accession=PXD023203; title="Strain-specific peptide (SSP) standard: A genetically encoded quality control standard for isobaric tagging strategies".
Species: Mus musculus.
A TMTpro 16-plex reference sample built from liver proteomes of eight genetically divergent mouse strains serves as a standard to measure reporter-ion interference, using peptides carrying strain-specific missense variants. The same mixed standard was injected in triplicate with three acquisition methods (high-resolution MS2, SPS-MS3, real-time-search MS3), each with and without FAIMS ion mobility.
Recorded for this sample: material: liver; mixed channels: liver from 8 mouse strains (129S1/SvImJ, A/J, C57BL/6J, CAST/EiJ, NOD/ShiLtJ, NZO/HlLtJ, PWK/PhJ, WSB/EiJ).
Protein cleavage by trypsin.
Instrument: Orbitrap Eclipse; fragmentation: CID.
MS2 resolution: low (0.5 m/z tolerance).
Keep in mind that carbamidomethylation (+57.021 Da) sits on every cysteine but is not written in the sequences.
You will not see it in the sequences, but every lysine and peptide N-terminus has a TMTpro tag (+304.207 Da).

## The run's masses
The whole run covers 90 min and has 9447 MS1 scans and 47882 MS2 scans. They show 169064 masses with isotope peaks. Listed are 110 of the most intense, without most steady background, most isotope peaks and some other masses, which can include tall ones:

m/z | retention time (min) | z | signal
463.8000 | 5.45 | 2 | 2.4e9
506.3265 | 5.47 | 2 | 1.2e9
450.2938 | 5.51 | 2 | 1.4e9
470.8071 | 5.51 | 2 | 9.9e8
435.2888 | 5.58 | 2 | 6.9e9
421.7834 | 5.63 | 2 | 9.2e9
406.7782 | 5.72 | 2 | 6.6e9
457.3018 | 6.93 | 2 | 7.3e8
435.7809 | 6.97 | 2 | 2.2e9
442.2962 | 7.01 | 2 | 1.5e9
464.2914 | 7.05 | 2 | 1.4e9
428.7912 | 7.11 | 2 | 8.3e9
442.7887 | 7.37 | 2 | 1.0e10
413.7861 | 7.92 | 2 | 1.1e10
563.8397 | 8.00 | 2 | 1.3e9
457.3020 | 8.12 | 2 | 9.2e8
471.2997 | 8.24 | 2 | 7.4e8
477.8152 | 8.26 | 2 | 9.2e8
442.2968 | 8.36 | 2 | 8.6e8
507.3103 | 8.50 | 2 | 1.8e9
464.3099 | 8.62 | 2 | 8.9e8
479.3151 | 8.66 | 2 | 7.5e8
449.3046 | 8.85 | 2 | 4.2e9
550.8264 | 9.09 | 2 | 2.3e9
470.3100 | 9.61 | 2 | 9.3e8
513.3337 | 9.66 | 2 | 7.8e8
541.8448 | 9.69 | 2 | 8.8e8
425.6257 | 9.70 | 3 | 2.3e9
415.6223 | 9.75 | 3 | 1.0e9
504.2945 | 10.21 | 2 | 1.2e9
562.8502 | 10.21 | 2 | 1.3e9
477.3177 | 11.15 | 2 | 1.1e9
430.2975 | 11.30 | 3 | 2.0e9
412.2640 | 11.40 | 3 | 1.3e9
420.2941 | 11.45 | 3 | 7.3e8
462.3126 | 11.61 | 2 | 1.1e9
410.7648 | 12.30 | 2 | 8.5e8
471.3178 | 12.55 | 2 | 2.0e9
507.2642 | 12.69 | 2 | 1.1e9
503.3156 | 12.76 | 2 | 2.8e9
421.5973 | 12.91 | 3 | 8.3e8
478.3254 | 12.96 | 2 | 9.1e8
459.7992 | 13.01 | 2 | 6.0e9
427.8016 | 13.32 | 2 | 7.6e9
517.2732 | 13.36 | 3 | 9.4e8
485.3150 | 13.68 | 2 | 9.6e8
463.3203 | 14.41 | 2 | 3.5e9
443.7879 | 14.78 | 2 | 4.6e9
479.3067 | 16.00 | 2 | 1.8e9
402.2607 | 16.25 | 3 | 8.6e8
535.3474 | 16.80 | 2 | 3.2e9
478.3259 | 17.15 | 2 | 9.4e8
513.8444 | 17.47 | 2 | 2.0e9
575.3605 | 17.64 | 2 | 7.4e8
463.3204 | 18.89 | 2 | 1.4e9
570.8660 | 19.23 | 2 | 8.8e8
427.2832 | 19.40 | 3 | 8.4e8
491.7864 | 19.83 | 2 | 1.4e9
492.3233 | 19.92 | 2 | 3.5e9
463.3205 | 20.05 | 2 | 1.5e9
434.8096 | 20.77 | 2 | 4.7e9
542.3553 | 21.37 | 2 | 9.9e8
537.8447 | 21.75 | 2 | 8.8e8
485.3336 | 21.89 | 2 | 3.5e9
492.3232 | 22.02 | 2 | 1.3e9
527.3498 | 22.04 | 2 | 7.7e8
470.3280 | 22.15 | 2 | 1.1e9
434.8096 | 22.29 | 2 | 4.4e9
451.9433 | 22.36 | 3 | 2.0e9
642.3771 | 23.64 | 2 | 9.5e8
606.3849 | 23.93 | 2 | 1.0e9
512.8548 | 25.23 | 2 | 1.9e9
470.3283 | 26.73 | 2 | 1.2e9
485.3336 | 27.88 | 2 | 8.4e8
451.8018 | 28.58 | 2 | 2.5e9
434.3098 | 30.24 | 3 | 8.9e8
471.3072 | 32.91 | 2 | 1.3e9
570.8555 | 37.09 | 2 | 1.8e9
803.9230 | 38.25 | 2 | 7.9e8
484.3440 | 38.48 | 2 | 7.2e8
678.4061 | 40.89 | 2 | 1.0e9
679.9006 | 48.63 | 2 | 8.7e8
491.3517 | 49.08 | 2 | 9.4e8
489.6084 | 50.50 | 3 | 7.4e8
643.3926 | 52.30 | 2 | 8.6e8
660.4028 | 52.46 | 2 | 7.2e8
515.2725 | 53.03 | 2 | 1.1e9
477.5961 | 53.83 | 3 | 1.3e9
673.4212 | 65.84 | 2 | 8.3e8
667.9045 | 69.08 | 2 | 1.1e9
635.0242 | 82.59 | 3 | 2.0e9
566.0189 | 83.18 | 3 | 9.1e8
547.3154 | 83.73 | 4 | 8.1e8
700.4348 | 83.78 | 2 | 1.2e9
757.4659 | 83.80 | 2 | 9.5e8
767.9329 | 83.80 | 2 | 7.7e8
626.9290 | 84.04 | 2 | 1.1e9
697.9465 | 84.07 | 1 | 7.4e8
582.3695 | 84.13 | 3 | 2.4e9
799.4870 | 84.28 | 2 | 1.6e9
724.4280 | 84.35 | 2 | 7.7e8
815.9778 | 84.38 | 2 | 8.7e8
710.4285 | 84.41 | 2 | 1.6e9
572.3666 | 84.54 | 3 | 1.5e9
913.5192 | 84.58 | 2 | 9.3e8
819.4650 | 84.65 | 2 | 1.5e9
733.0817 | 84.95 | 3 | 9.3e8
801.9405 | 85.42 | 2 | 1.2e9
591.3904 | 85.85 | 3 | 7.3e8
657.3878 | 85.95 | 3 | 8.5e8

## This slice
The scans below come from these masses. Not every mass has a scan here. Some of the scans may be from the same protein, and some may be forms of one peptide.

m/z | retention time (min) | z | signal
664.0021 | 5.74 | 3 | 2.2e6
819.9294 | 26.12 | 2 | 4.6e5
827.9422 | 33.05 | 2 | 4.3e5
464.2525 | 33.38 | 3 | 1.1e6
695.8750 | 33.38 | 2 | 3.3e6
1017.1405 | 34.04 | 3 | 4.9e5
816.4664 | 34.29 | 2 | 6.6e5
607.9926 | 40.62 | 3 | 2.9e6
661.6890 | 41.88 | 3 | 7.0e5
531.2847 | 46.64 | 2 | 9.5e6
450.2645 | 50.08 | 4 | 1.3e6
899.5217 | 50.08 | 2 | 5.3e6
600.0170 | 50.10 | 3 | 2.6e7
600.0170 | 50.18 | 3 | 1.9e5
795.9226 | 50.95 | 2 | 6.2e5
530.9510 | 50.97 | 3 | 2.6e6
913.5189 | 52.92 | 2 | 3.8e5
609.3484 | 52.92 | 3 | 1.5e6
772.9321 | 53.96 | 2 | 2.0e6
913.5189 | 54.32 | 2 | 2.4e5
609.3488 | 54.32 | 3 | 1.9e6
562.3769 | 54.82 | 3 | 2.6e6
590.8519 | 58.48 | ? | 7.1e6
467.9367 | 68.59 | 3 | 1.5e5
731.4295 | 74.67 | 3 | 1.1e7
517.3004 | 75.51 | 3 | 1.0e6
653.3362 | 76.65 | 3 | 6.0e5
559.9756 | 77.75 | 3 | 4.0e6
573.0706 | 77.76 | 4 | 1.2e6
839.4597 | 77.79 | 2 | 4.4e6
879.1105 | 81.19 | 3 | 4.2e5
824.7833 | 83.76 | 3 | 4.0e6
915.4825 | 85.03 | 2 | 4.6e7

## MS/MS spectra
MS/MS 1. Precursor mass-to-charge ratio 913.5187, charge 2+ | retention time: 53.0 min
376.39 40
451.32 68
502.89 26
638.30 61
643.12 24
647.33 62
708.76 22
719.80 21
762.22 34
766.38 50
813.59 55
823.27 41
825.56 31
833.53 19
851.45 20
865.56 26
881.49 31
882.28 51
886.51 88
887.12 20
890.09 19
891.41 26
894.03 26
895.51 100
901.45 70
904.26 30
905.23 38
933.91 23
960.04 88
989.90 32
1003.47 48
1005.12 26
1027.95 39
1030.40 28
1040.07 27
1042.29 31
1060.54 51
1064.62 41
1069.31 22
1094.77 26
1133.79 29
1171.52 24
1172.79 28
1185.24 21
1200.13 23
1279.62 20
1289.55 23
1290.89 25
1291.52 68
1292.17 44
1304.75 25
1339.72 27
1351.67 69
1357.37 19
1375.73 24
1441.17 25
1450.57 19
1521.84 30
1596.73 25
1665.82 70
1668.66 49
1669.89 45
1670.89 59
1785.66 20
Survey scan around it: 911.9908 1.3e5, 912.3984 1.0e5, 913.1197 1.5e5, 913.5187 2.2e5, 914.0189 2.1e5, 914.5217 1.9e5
Peak identities: y1 at 451.32, y3 at 647.33, y4 at 762.22, y7 at 1003.47, y8 at 1060.54, y10 at 1351.67, y11 at 1450.57, b1 at 376.39, b3 at 638.30, b4 at 766.38, b5 at 823.27, b8 at 1064.62, b11 at 1375.73, y9-NH3 at 1171.52, p-H2O++ at 904.26
Best candidate: AVYQGPGSS(fo)PVK
Confidence: good, 90%
Source protein: Catechol O-methyltransferase (Comt, O88587)

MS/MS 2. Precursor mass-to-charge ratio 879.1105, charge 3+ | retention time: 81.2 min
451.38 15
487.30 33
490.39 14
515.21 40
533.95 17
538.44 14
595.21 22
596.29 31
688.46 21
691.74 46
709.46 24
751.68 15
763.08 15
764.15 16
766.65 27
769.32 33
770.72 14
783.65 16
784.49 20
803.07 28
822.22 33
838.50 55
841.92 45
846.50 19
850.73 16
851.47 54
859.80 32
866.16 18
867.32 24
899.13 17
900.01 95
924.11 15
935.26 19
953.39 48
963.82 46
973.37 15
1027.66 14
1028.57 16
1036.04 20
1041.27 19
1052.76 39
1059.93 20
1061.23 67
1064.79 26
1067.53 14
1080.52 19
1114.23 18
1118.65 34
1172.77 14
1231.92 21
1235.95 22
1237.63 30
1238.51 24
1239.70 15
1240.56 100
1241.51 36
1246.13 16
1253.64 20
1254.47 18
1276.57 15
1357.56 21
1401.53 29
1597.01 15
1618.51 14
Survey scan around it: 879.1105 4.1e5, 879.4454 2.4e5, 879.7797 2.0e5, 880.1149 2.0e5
Peak identities: y1 at 451.38, y2 at 538.44, y3 at 595.21, y4 at 709.46, y5 at 838.50, y6 at 953.39, y7 at 1067.53, y8 at 1253.64, y10++ at 769.32, y15++ at 1061.23, b2 at 515.21, b9++ at 691.74, b11++ at 841.92, b13++ at 963.82, b7-H2O at 1080.52, a2 at 487.30, y8 13C at 1254.47
Best candidate: PIPCQPTHFWNDENGSK
Confidence: firm, 99%
Source protein: Acetoacetyl-CoA synthetase (Aacs, Q9D2R0)

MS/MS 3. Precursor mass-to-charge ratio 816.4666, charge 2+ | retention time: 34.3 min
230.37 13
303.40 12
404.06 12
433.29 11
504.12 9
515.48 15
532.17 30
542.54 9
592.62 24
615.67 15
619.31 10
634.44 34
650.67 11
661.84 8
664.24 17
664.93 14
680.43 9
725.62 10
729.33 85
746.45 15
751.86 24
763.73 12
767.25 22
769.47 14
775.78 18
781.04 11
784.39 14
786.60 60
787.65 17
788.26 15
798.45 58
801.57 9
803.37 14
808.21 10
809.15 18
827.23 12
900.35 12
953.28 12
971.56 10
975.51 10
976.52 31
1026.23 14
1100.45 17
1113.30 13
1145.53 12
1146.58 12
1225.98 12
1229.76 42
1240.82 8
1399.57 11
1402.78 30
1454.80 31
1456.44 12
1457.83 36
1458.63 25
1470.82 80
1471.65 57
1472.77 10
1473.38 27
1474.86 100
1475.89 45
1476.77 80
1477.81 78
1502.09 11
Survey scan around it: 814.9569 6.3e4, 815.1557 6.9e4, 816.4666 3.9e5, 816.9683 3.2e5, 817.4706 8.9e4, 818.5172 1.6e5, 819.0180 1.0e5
Peak identities: y4 at 532.17, y7 at 1240.82, b3 at 971.56, b4 at 1100.45, b5 at 1229.76, b6++ at 664.93, b7 at 1457.83, b7++ at 729.33, b7 13C at 1458.63
Best candidate: SKFEEVER
Confidence: good, 90%
Source protein: Glucosidase 2 subunit beta (Prkcsh, O08795)

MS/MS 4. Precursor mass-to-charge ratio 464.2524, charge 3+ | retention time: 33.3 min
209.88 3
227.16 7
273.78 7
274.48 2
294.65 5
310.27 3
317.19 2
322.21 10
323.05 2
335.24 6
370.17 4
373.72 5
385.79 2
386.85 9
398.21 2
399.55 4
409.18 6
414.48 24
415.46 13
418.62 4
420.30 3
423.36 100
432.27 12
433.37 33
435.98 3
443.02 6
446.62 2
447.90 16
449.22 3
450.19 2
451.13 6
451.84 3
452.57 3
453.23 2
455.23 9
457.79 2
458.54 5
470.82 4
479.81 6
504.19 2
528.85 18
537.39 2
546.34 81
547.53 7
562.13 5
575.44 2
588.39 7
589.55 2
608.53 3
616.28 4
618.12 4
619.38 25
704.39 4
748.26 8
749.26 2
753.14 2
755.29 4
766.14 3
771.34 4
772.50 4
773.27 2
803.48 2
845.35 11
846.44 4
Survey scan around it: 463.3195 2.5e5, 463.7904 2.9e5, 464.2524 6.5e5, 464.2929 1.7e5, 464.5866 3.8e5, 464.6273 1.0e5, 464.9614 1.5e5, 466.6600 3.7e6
Peak identities: y2 at 335.24, y5 at 619.38, y6 at 748.26, y7 at 845.35, y7++ at 423.36, b1 at 433.37, b2 at 546.34, b3++ at 322.21, b4++ at 386.85, b7++ at 528.85, b2 13C at 547.53, y6 13C at 749.26, y7 13C at 846.44
Best candidate: QLPEGNICR
Confidence: firm, 99%
Source protein: Serine hydrolase BPHL (Bphl, Q8R164)

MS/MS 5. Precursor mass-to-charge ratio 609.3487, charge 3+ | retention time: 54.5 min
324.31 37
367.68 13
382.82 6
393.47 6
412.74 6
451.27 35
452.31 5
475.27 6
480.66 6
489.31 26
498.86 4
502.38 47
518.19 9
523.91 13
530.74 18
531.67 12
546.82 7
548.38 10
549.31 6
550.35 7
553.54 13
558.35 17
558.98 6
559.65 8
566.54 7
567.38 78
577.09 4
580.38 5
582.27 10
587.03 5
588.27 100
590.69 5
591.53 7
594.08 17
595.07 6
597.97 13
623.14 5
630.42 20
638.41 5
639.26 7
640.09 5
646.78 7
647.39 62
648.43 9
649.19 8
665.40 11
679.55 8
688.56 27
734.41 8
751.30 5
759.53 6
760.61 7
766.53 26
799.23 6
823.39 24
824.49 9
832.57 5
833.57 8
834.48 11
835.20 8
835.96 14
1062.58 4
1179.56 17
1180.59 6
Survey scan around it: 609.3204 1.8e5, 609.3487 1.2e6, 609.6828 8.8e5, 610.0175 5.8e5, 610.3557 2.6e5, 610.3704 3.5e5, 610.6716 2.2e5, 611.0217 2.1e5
Same neutral mass as scan 1, in a different charge state, but 2 min later. A modification may sit on another residue here, which would move the fragments between the two sites. Shared peaks include that scan's b3, b4, b5, y1 and y3.
Peak identities: y1 at 451.27, y2 at 550.35, y3 at 647.39, y3++ at 324.31, y4 at 734.41, y4++ at 367.68, y7++ at 502.38, y8++ at 530.74, b2 at 475.27, b3 at 638.41, b4 at 766.53, b5 at 823.39, b7++ at 489.31, b8++ at 546.82, b9 at 1179.56, b11++ at 688.56, y3-NH3 at 630.42, y1 13C at 452.31, y3 13C at 648.43, b5 13C at 824.49, b9 13C at 1180.59
Best candidate: AVYQGPGS(fo)SPVK
Confidence: good, 90%
Source protein: Catechol O-methyltransferase (Comt, O88587)

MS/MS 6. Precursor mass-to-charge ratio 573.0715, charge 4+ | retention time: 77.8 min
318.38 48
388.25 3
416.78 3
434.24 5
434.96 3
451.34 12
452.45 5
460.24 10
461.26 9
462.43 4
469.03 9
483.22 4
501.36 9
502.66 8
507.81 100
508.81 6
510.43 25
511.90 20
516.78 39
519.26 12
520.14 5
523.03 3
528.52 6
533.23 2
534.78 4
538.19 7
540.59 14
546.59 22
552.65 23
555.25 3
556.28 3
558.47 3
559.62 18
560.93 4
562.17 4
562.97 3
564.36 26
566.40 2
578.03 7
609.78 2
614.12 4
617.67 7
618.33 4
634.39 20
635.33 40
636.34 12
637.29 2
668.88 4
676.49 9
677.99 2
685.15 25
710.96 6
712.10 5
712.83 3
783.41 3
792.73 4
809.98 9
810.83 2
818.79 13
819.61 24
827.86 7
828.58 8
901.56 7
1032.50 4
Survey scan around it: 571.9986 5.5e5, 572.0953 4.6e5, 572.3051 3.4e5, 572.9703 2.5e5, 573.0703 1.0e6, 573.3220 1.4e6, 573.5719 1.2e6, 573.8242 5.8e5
Peak identities: y1 at 451.34, y7++ at 511.90, b3 at 564.36, b10++ at 634.39, b11++ at 685.15, b8-H2O++ at 519.26, y3++ or b4++ at 318.38, y3 or b4 at 635.33, y1 13C at 452.45
Best candidate: STAAMTSTVLTNTAPSK
Confidence: firm, 99%
Source protein: Mitochondrial antiviral-signaling protein (Mavs, Q8VCF0)

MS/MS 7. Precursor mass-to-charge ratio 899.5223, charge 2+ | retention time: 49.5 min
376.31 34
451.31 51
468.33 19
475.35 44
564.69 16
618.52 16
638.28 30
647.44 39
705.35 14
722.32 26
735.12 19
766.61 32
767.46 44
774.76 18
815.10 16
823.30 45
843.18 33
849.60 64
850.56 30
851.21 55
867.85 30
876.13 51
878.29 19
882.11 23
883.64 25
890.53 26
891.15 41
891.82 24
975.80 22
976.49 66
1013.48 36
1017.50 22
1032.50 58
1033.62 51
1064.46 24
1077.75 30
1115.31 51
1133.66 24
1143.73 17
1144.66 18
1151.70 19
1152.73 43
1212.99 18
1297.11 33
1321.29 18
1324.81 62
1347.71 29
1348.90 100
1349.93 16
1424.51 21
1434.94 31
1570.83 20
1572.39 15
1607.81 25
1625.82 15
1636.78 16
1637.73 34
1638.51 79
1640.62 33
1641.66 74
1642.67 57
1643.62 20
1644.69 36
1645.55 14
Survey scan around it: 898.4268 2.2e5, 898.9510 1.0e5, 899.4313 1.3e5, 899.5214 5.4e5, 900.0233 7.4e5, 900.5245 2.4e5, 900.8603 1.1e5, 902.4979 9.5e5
Against scan 1, this peptide measures about 27.99 Da lighter. Shared peaks include that scan's b1, b3, b8, y1 and y3. Moved by the same mass: that scan's b11 to 1347.71, y8 to 1032.50.
Peak identities: y1 at 451.31, y3 at 647.44, y8 at 1032.50, b1 at 376.31, b2 at 475.35, b3 at 638.28, b8 at 1064.46, b9 at 1151.70, b11 at 1347.71, b9-H2O at 1133.66, p-H2O++ at 890.53
Best candidate: AVYQGPGSSPVK
Confidence: firm, 99%
Source protein: Catechol O-methyltransferase (Comt, O88587)

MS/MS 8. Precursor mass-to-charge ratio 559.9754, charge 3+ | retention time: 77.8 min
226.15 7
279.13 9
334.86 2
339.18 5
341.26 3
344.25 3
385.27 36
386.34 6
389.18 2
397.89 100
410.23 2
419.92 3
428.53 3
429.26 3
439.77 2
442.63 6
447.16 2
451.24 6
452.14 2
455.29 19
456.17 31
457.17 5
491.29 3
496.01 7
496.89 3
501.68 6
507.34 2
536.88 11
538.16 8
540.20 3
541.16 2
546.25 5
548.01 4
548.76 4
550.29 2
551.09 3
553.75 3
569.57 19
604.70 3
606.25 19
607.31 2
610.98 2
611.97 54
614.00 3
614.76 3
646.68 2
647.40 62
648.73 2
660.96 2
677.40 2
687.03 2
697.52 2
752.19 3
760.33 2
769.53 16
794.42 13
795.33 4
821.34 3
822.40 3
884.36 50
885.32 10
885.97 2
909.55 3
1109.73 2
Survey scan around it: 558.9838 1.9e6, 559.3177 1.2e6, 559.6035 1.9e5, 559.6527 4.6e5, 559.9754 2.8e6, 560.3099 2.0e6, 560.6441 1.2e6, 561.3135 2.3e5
Peak identities: y3 at 385.27, y4 at 456.17, y5 at 569.57, y6 at 697.52, y7 at 794.42, y7++ at 397.89, y8 at 909.55, y8++ at 455.29, y9++ at 536.88, b2 at 507.34, b3 at 606.25, b4 at 769.53, b5 at 884.36, b8++ at 611.97, b9++ at 647.40, y3 13C at 386.34, y4 13C at 457.17, b3 13C at 607.31, y7 13C at 795.33, b5 13C at 885.32
Best candidate: DSVYDPQLAPLR
Confidence: firm, 99%
Source protein: Carbonic anhydrase 5A, mitochondrial (Ca5a, P23589)

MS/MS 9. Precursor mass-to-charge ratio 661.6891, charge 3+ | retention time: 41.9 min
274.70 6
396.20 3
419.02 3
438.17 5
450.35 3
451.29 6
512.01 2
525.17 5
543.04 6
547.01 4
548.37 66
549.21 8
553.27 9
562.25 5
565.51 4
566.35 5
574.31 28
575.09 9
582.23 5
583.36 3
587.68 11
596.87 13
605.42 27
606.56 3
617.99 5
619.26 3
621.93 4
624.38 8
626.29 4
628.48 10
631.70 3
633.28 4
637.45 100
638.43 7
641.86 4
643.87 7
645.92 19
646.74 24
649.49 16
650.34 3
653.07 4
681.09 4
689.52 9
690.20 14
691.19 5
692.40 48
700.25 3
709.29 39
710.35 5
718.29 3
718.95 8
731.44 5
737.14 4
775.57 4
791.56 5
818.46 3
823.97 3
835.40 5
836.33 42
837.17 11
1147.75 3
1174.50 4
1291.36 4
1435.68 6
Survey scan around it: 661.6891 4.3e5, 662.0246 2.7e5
Peak identities: y1 at 451.29, y2 at 548.37, y2++ at 274.70, y3 at 605.42, y4 at 692.40, y5 at 791.56, y5++ at 396.20, y9 at 1147.75, y9++ at 574.31, b5 at 836.33, b8++ at 553.27, b9++ at 596.87, b10++ at 646.74, b11++ at 690.20, b12 at 1435.68, b12++ at 718.29, b5-H2O at 818.46, b9-H2O at 1174.50, b9-H2O++ at 587.68, b10-H2O++ at 637.45, b12-H2O++ at 709.29, y2 13C at 549.21, y3 13C at 606.56, b5 13C at 837.17
Best candidate: DSTEVPDGSVSGPK
Confidence: firm, 99%
Source protein: Transport and Golgi organization protein 1 homolog (Mia3, Q8BI84)

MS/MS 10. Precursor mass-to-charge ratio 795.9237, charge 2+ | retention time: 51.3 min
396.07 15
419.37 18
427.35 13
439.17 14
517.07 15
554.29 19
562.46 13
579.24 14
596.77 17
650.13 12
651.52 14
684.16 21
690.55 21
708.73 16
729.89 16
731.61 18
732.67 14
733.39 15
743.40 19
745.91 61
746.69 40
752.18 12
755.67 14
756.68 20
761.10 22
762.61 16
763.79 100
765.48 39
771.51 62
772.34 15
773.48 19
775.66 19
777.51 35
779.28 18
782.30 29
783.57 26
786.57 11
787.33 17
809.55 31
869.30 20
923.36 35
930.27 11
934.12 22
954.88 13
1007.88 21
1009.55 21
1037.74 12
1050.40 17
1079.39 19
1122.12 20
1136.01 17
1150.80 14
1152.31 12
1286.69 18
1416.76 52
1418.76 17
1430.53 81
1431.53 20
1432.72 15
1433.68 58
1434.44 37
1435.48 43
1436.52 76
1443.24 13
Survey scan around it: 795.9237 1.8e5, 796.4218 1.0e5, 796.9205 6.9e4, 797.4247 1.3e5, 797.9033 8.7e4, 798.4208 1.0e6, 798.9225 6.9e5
Peak identities: y8 at 1009.55, b1 at 419.37, b5 at 923.36, b6 at 1037.74, b7 at 1150.80, b9 at 1416.76, y6-NH3 at 782.30, a3 at 651.52, y4 or a2 at 554.29
Best candidate: NYPIMNLHER
Confidence: good, 90%
Source protein: Ethanolamine-phosphate cytidylyltransferase (Pcyt2, Q922E4)

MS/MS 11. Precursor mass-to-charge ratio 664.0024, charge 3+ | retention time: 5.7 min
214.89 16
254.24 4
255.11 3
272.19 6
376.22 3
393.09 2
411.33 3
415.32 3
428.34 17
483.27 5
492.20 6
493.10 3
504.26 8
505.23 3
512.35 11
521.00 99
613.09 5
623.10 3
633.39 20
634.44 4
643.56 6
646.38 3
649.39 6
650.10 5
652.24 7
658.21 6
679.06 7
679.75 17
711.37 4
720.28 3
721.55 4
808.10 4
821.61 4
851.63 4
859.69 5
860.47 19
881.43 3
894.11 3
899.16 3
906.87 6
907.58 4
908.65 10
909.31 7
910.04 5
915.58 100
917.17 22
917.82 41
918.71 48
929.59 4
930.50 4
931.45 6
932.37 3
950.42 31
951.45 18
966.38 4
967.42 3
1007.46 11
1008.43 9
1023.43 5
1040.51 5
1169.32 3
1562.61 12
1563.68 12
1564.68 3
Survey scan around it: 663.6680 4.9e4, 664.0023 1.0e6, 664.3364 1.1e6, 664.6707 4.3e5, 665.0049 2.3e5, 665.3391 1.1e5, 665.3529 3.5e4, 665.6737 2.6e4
Peak identities: y3 at 428.34, y3++ at 214.89, y7++ at 415.32, y9++ at 492.20, y10 at 1040.51, y10++ at 521.00, y13++ at 679.75, y15++ at 808.10, b1 at 376.22, b2 at 504.26, b3 at 633.39, b4 at 720.28, b6 at 950.42, b7 at 1007.46, b13 at 1562.61, b15++ at 908.65, y6-NH3 at 711.37, y9-H2O++ at 483.27, y10-NH3 at 1023.43, b2 13C at 505.23, b3 13C at 634.44, b6 13C at 951.45, b7 13C at 1008.43, b13 13C at 1563.68
Best candidate: AQESTEGPGTGQDRPR
Confidence: firm, 99%
Source protein: Sterol 26-hydroxylase, mitochondrial (Cyp27a1, Q9DBG1)

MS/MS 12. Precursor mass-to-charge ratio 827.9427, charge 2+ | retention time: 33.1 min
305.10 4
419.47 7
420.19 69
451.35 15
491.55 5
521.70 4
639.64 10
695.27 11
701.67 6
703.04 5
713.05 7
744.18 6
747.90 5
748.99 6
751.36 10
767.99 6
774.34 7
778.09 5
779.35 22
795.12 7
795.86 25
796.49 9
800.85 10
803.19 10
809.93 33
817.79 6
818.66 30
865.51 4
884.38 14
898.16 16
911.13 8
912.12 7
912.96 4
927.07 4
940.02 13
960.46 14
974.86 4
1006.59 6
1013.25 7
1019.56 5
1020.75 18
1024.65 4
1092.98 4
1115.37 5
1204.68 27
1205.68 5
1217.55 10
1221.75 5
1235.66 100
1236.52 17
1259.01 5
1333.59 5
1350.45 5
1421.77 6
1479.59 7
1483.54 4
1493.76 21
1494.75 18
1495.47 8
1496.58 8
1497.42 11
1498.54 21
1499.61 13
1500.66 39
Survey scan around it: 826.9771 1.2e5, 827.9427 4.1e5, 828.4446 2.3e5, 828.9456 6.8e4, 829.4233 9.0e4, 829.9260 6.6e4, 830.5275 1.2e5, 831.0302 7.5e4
Peak identities: y1 at 451.35, y3 at 695.27, y6 at 1024.65, y8 at 1235.66, b1 at 420.19, b6 at 960.46, b8 at 1204.68, y6-H2O at 1006.59, y8-H2O at 1217.55, b8 13C at 1205.68, y8 13C at 1236.52
Best candidate: DPNLSEEDK
Confidence: good, 95%
Source protein: Transport and Golgi organization protein 1 homolog (Mia3, Q8BI84)

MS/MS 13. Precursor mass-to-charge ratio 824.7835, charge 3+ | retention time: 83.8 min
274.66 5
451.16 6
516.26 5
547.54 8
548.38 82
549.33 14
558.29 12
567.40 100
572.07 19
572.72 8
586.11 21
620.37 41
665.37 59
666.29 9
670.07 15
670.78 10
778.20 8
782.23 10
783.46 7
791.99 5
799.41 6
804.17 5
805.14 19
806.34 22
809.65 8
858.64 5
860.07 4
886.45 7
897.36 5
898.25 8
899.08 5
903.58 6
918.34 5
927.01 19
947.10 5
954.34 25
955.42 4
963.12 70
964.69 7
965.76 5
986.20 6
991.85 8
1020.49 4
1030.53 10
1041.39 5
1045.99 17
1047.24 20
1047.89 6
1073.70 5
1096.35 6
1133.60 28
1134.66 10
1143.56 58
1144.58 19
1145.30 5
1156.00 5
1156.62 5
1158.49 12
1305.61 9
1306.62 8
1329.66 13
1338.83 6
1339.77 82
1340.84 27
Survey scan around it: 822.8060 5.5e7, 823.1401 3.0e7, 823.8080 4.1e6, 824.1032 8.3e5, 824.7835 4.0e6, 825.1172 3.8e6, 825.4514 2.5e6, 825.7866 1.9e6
Peak identities: y2 at 548.38, y2++ at 274.66, y7 at 1133.60, y7++ at 567.40, y9 at 1329.66, y9++ at 665.37, y14++ at 927.01, b3 at 620.37, b7 at 1030.53, b8 at 1143.56, b10 at 1339.77, b10++ at 670.78, b15++ at 963.12, y2 13C at 549.33, y7 13C at 1134.66, b8 13C at 1144.58, b10 13C at 1340.84
Best candidate: SEVPPTDIPVPEETEPK
Confidence: firm, 99%
Source protein: Glucosidase 2 subunit beta (Prkcsh, O08795)

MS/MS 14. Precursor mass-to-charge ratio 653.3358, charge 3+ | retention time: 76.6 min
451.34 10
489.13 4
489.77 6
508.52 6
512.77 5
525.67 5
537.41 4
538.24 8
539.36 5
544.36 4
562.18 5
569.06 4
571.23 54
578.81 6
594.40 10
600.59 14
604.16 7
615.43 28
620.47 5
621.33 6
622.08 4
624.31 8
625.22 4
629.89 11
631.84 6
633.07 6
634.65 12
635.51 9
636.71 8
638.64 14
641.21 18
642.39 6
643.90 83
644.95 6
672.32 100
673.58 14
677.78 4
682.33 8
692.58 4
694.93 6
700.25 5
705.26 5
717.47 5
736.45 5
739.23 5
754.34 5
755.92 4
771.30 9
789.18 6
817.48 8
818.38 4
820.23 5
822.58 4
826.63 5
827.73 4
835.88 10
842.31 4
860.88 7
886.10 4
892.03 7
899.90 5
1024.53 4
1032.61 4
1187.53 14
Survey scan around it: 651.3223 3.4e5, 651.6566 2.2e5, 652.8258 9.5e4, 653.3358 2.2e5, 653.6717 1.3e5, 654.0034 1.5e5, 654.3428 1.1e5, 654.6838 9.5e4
Peak identities: y5 at 615.43, y6 at 672.32, y12++ at 638.64, b3 at 682.33, b7 at 1024.53, b7++ at 512.77, b8 at 1187.53, b8++ at 594.40, b9++ at 643.90, b13++ at 835.88, y12-H2O++ at 629.89, y7 or b12++ at 771.30
Best candidate: YVDLGGS(fo)YVGPTQNR
Confidence: speculative, 35%
Other candidates: something unlisted (fair, 65%)
Source protein: Amine oxidase [flavin-containing] B (Maob, Q8BW75), if the peptide is right

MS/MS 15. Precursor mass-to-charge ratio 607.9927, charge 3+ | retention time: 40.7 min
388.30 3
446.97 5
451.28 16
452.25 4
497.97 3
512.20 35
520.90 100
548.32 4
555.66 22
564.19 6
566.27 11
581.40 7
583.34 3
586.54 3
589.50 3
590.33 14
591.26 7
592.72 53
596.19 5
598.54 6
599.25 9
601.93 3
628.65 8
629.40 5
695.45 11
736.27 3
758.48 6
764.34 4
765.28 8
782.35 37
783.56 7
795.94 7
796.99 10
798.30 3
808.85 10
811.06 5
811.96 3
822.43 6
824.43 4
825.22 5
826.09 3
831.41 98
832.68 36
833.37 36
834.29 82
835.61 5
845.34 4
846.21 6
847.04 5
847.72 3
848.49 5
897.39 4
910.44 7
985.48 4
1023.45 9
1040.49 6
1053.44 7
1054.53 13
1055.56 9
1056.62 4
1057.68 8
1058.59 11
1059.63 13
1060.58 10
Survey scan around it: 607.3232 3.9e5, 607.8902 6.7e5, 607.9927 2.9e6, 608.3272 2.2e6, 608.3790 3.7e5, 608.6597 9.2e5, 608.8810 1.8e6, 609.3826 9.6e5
Peak identities: y1 at 451.28, y2 at 566.27, y3 at 695.45, y4 at 782.35, y5 at 897.39, b6 at 1040.49, b6++ at 520.90, b8++ at 628.65, y2-H2O at 548.32, y4-H2O at 764.34, y4-NH3 at 765.28, b2-H2O at 590.33, b6-NH3 at 1023.45, b6-H2O++ or b6-NH3++ at 512.20, y8-NH3++ or y8-H2O++ at 599.25, y1 13C at 452.25, b2-H2O 13C at 591.26
Best candidate: RFPGYDSES(fo)K
Confidence: good, 90%
Source protein: Large ribosomal subunit protein uL18 (Rpl5, P47962)

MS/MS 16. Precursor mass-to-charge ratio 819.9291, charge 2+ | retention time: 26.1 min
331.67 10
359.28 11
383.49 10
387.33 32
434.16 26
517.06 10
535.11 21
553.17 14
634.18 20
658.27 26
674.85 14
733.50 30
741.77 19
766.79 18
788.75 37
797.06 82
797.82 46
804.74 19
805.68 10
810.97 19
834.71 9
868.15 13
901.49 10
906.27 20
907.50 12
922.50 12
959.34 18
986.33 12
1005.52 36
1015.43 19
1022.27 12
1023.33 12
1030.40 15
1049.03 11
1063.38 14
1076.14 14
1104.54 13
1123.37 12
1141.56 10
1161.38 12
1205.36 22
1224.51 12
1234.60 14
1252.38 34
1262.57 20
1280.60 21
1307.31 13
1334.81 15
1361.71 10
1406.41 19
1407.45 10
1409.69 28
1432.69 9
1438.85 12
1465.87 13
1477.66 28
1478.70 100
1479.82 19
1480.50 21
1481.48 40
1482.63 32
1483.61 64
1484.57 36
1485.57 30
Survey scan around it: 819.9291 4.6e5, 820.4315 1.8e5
Peak identities: y3 at 387.33, y8 at 906.27, y9 at 1005.52, y10 at 1104.54, y11 at 1205.36, b1 at 434.16, b2 at 535.11, b3 at 634.18, b4 at 733.50, b7 at 1022.27, b8 at 1123.37, b9 at 1252.38, b2-H2O at 517.06, b9-H2O at 1234.60, p-H2O++ at 810.97
Best candidate: ETVVTSTTEPS(fo)R
Confidence: tentative, 50%
Other candidates: ETVVTSTT(fo)EPSR (speculative, 25%); ETVVTS(fo)TTEPSR (speculative, 5%); ETVVTST(fo)TEPSR (speculative, 5%); something unlisted (speculative, 15%)
The peaks do not settle the modification site.
Source protein: Glucosidase 2 subunit beta (Prkcsh, O08795)

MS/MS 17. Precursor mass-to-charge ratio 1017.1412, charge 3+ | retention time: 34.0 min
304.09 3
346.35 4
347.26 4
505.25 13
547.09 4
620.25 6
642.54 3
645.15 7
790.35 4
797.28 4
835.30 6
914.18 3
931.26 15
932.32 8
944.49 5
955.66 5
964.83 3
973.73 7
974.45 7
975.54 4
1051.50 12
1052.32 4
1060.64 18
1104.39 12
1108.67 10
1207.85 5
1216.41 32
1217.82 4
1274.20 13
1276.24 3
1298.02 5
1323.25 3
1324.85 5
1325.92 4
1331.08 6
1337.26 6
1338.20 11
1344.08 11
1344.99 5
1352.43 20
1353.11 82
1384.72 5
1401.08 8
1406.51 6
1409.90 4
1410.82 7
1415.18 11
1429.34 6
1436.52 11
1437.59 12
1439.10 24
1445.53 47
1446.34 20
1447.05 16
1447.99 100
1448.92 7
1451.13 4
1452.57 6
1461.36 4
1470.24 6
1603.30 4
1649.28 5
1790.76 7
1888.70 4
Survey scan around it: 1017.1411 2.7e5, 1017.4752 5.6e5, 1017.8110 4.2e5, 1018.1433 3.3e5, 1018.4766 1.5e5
Peak identities: y12 at 1104.39, y25++ at 1216.41, b2 at 505.25, b6 at 931.26, b25++ at 1353.11, b25-NH3++ or b25-H2O++ at 1344.08, b6 13C at 932.32
Best candidate: AENPTNPGPGGSGYWRPGNSGSGSDGNR
Confidence: good, 90%
Source protein: Fibrinogen alpha chain (Fga, E9PV24)

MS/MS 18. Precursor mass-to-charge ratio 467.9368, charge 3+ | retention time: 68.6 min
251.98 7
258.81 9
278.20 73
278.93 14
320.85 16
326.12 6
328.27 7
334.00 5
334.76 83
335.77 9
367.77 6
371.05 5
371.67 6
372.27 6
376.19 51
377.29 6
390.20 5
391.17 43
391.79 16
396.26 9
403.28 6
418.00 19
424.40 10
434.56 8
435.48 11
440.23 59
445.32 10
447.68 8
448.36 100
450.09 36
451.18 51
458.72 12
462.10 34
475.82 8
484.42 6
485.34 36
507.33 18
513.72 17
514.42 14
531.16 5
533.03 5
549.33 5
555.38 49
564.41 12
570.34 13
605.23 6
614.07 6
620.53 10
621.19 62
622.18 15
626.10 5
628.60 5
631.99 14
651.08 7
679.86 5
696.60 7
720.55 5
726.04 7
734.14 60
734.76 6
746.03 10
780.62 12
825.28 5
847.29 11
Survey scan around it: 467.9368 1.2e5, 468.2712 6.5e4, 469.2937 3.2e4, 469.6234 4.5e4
Peak identities: y4 at 376.19, y5 at 507.33, y6 at 621.19, y7 at 734.14, y7++ at 367.77, y8 at 847.29, y8++ at 424.40, b2 at 555.38, b2++ at 278.20, b3++ at 334.76, b4++ at 391.17, b5++ at 448.36, b6++ at 513.72, a1 at 390.20, p-H2O+++ at 462.10, y4 13C at 377.29, y6 13C at 622.18
Best candidate: LHLLNMGGSR
Confidence: firm, 99%
Source protein: Coagulation factor V (F5, O88783)

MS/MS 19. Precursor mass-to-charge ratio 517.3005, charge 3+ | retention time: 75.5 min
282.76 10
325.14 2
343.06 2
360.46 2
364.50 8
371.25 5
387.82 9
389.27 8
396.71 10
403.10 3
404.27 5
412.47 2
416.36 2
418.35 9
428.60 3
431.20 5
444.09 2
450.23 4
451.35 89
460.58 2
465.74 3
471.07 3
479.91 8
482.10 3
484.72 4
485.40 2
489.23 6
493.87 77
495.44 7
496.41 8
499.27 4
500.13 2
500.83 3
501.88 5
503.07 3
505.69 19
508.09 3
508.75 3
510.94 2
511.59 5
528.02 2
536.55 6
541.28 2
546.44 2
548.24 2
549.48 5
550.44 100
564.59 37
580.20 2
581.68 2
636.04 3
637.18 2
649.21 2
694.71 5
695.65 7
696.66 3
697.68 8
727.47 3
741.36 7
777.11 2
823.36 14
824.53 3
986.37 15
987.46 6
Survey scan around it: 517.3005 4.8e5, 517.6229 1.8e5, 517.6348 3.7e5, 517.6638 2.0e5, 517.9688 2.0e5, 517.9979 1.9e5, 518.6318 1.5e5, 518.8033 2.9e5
Peak identities: y1 at 451.35, y2 at 564.59, y2++ at 282.76, y3 at 727.47, b4 at 823.36, b5 at 986.37, b5++ at 493.87, b6++ at 550.44, b4 13C at 824.53, b5 13C at 987.46
Best candidate: QFS(fo)QYIK
Confidence: good, 90%
Source protein: Large ribosomal subunit protein uL18 (Rpl5, P47962)

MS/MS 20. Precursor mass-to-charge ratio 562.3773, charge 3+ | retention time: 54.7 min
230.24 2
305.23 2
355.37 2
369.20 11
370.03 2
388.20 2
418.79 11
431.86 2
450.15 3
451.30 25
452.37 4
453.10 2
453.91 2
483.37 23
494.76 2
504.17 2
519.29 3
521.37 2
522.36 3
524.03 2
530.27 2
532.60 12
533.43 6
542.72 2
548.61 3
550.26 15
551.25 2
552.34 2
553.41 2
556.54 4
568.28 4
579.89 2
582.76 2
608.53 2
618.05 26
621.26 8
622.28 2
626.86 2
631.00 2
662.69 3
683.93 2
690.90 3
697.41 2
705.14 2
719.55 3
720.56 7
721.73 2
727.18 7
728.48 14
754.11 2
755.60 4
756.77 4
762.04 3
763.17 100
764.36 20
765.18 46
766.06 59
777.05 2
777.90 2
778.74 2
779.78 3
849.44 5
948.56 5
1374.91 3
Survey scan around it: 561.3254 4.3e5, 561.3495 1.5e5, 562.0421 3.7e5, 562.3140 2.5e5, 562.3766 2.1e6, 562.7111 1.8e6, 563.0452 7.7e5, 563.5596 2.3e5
Peak identities: y1 at 451.30, y2 at 550.26, y3 at 621.26, y4 at 720.56, y5 at 849.44, b1++ at 369.20, b2++ at 418.79, b3++ at 483.37, b4++ at 532.60, b5++ at 568.28, b6++ at 618.05, p-H2O+++ at 556.54, y1 13C at 452.37, y2 13C at 551.25, y3 13C at 622.28, y4 13C at 721.73
Best candidate: KVEVAVK
Confidence: firm, 99%
Source protein: Acetoacetyl-CoA synthetase (Aacs, Q9D2R0)

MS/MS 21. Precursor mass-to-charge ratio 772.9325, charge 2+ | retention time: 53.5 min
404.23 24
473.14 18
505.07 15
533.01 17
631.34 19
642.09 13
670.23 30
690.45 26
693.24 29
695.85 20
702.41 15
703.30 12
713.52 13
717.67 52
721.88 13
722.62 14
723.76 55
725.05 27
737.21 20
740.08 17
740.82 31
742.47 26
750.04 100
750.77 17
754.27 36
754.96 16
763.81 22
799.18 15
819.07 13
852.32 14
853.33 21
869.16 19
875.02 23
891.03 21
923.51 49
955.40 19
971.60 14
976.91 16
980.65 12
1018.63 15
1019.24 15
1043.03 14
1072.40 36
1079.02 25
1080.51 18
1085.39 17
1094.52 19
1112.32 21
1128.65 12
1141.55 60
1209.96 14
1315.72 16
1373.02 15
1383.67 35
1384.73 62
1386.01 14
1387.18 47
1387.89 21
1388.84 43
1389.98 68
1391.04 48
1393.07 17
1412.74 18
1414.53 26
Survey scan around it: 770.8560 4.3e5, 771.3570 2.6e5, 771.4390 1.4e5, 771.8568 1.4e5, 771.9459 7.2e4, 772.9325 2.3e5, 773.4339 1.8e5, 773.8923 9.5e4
Peak identities: y4 at 693.24, y6 at 955.40, y8 at 1141.55, b1 at 404.23, b4 at 737.21, b5 at 852.32, b7 at 980.65, b8 at 1094.52, p-H2O++ at 763.81
Best candidate: VGEFS(fo)GANK
Confidence: tentative, 40%
Other candidates: something unlisted (tentative, 60%)
Source protein: Thioredoxin (Txn, P10639), if the peptide is right

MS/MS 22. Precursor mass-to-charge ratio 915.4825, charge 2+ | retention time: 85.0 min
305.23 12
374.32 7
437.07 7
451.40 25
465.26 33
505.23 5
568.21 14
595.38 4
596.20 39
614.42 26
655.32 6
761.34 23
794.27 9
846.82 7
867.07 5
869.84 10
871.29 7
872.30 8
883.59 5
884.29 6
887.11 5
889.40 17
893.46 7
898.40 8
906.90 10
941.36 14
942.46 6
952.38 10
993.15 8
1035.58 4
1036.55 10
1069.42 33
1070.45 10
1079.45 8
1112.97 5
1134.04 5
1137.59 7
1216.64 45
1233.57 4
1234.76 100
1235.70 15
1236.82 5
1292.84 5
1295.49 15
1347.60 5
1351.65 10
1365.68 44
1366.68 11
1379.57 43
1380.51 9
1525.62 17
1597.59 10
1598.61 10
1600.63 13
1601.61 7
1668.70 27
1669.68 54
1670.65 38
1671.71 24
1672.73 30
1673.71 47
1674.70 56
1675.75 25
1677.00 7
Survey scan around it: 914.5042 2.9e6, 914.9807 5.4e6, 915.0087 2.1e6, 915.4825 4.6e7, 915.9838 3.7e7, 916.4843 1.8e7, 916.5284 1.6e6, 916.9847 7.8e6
Peak identities: y1 at 451.40, y2 at 614.42, y3 at 761.34, y4 at 889.40, y5 at 1036.55, y6 at 1137.59, y7 at 1234.76, y8 at 1365.68, b1 at 465.26, b2 at 596.20, b4 at 794.27, b5 at 941.36, b6 at 1069.42, b7 at 1216.64, b8 at 1379.57, y4-NH3 at 872.30, y8-H2O at 1347.60, a1 at 437.07, a2 at 568.21, a8 at 1351.65, b5 13C at 942.46, b6 13C at 1070.45, y7 13C at 1235.70, y8 13C at 1366.68, b8 13C at 1380.51
Best candidate: CMPTFQFYK
Confidence: firm, 99%
Source protein: Thioredoxin (Txn, P10639)

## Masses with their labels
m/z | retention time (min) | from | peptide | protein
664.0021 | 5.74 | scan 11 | AQESTEGPGTGQDRPR | Cyp27a1
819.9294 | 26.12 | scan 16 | ETVVTSTTEPS(fo)R (site uncertain) | Prkcsh
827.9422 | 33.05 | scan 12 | DPNLSEEDK | Mia3
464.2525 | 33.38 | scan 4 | QLPEGNICR | Bphl
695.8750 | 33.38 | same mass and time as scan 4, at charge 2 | QLPEGNICR | Bphl
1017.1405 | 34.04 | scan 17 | AENPTNPGPGGSGYWRPGNSGSGSDGNR | Fga
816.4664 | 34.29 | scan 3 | SKFEEVER | Prkcsh
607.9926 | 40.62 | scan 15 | RFPGYDSES(fo)K | Rpl5
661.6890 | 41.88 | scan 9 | DSTEVPDGSVSGPK | Mia3
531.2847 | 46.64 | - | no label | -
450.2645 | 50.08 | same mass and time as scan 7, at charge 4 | AVYQGPGSSPVK | Comt
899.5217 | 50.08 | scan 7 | AVYQGPGSSPVK | Comt
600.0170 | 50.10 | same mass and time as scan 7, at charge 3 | AVYQGPGSSPVK | Comt
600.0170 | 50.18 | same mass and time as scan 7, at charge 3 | AVYQGPGSSPVK | Comt
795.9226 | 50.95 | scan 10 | NYPIMNLHER | Pcyt2
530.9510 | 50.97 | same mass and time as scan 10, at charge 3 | NYPIMNLHER | Pcyt2
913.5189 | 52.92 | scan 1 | AVYQGPGSS(fo)PVK | Comt
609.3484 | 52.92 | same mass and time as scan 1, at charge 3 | AVYQGPGSS(fo)PVK | Comt
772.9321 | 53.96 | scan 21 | VGEFS(fo)GANK (only a guess) | Txn, if the peptide is right
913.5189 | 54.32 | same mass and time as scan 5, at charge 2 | AVYQGPGS(fo)SPVK | Comt
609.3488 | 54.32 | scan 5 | AVYQGPGS(fo)SPVK | Comt
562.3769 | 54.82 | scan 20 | KVEVAVK | Aacs
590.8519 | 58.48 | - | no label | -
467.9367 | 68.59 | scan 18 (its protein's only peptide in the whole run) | LHLLNMGGSR | F5 (rests on one peptide)
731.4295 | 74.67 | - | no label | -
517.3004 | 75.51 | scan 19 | QFS(fo)QYIK | Rpl5
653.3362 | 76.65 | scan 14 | YVDLGGS(fo)YVGPTQNR (only a guess) | Maob, if the peptide is right
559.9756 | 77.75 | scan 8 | DSVYDPQLAPLR | Ca5a
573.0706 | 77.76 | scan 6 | STAAMTSTVLTNTAPSK | Mavs
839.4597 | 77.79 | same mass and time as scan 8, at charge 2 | DSVYDPQLAPLR | Ca5a
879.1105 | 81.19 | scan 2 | PIPCQPTHFWNDENGSK | Aacs
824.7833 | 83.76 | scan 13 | SEVPPTDIPVPEETEPK | Prkcsh
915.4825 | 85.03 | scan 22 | CMPTFQFYK | Txn

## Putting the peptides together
- Scans 2 and 20: 2 peptides of Acetoacetyl-CoA synthetase (Aacs, Q9D2R0). These scans cover residues 490-506 and 634-640 of its 672 residues.
- Scans 3, 13 and 16: 3 peptides of Glucosidase 2 subunit beta (Prkcsh, O08795). These scans cover residues 282-298, 368-375 and 481-492 of its 521 residues.
- Scans 9 and 12: 2 peptides of Transport and Golgi organization protein 1 homolog (Mia3, Q8BI84). These scans cover residues 358-366 and 576-589 of its 1930 residues.
- Scans 15 and 19: 2 peptides of Large ribosomal subunit protein uL18 (Rpl5, P47962). These scans cover residues 179-188 and 222-228 of its 297 residues.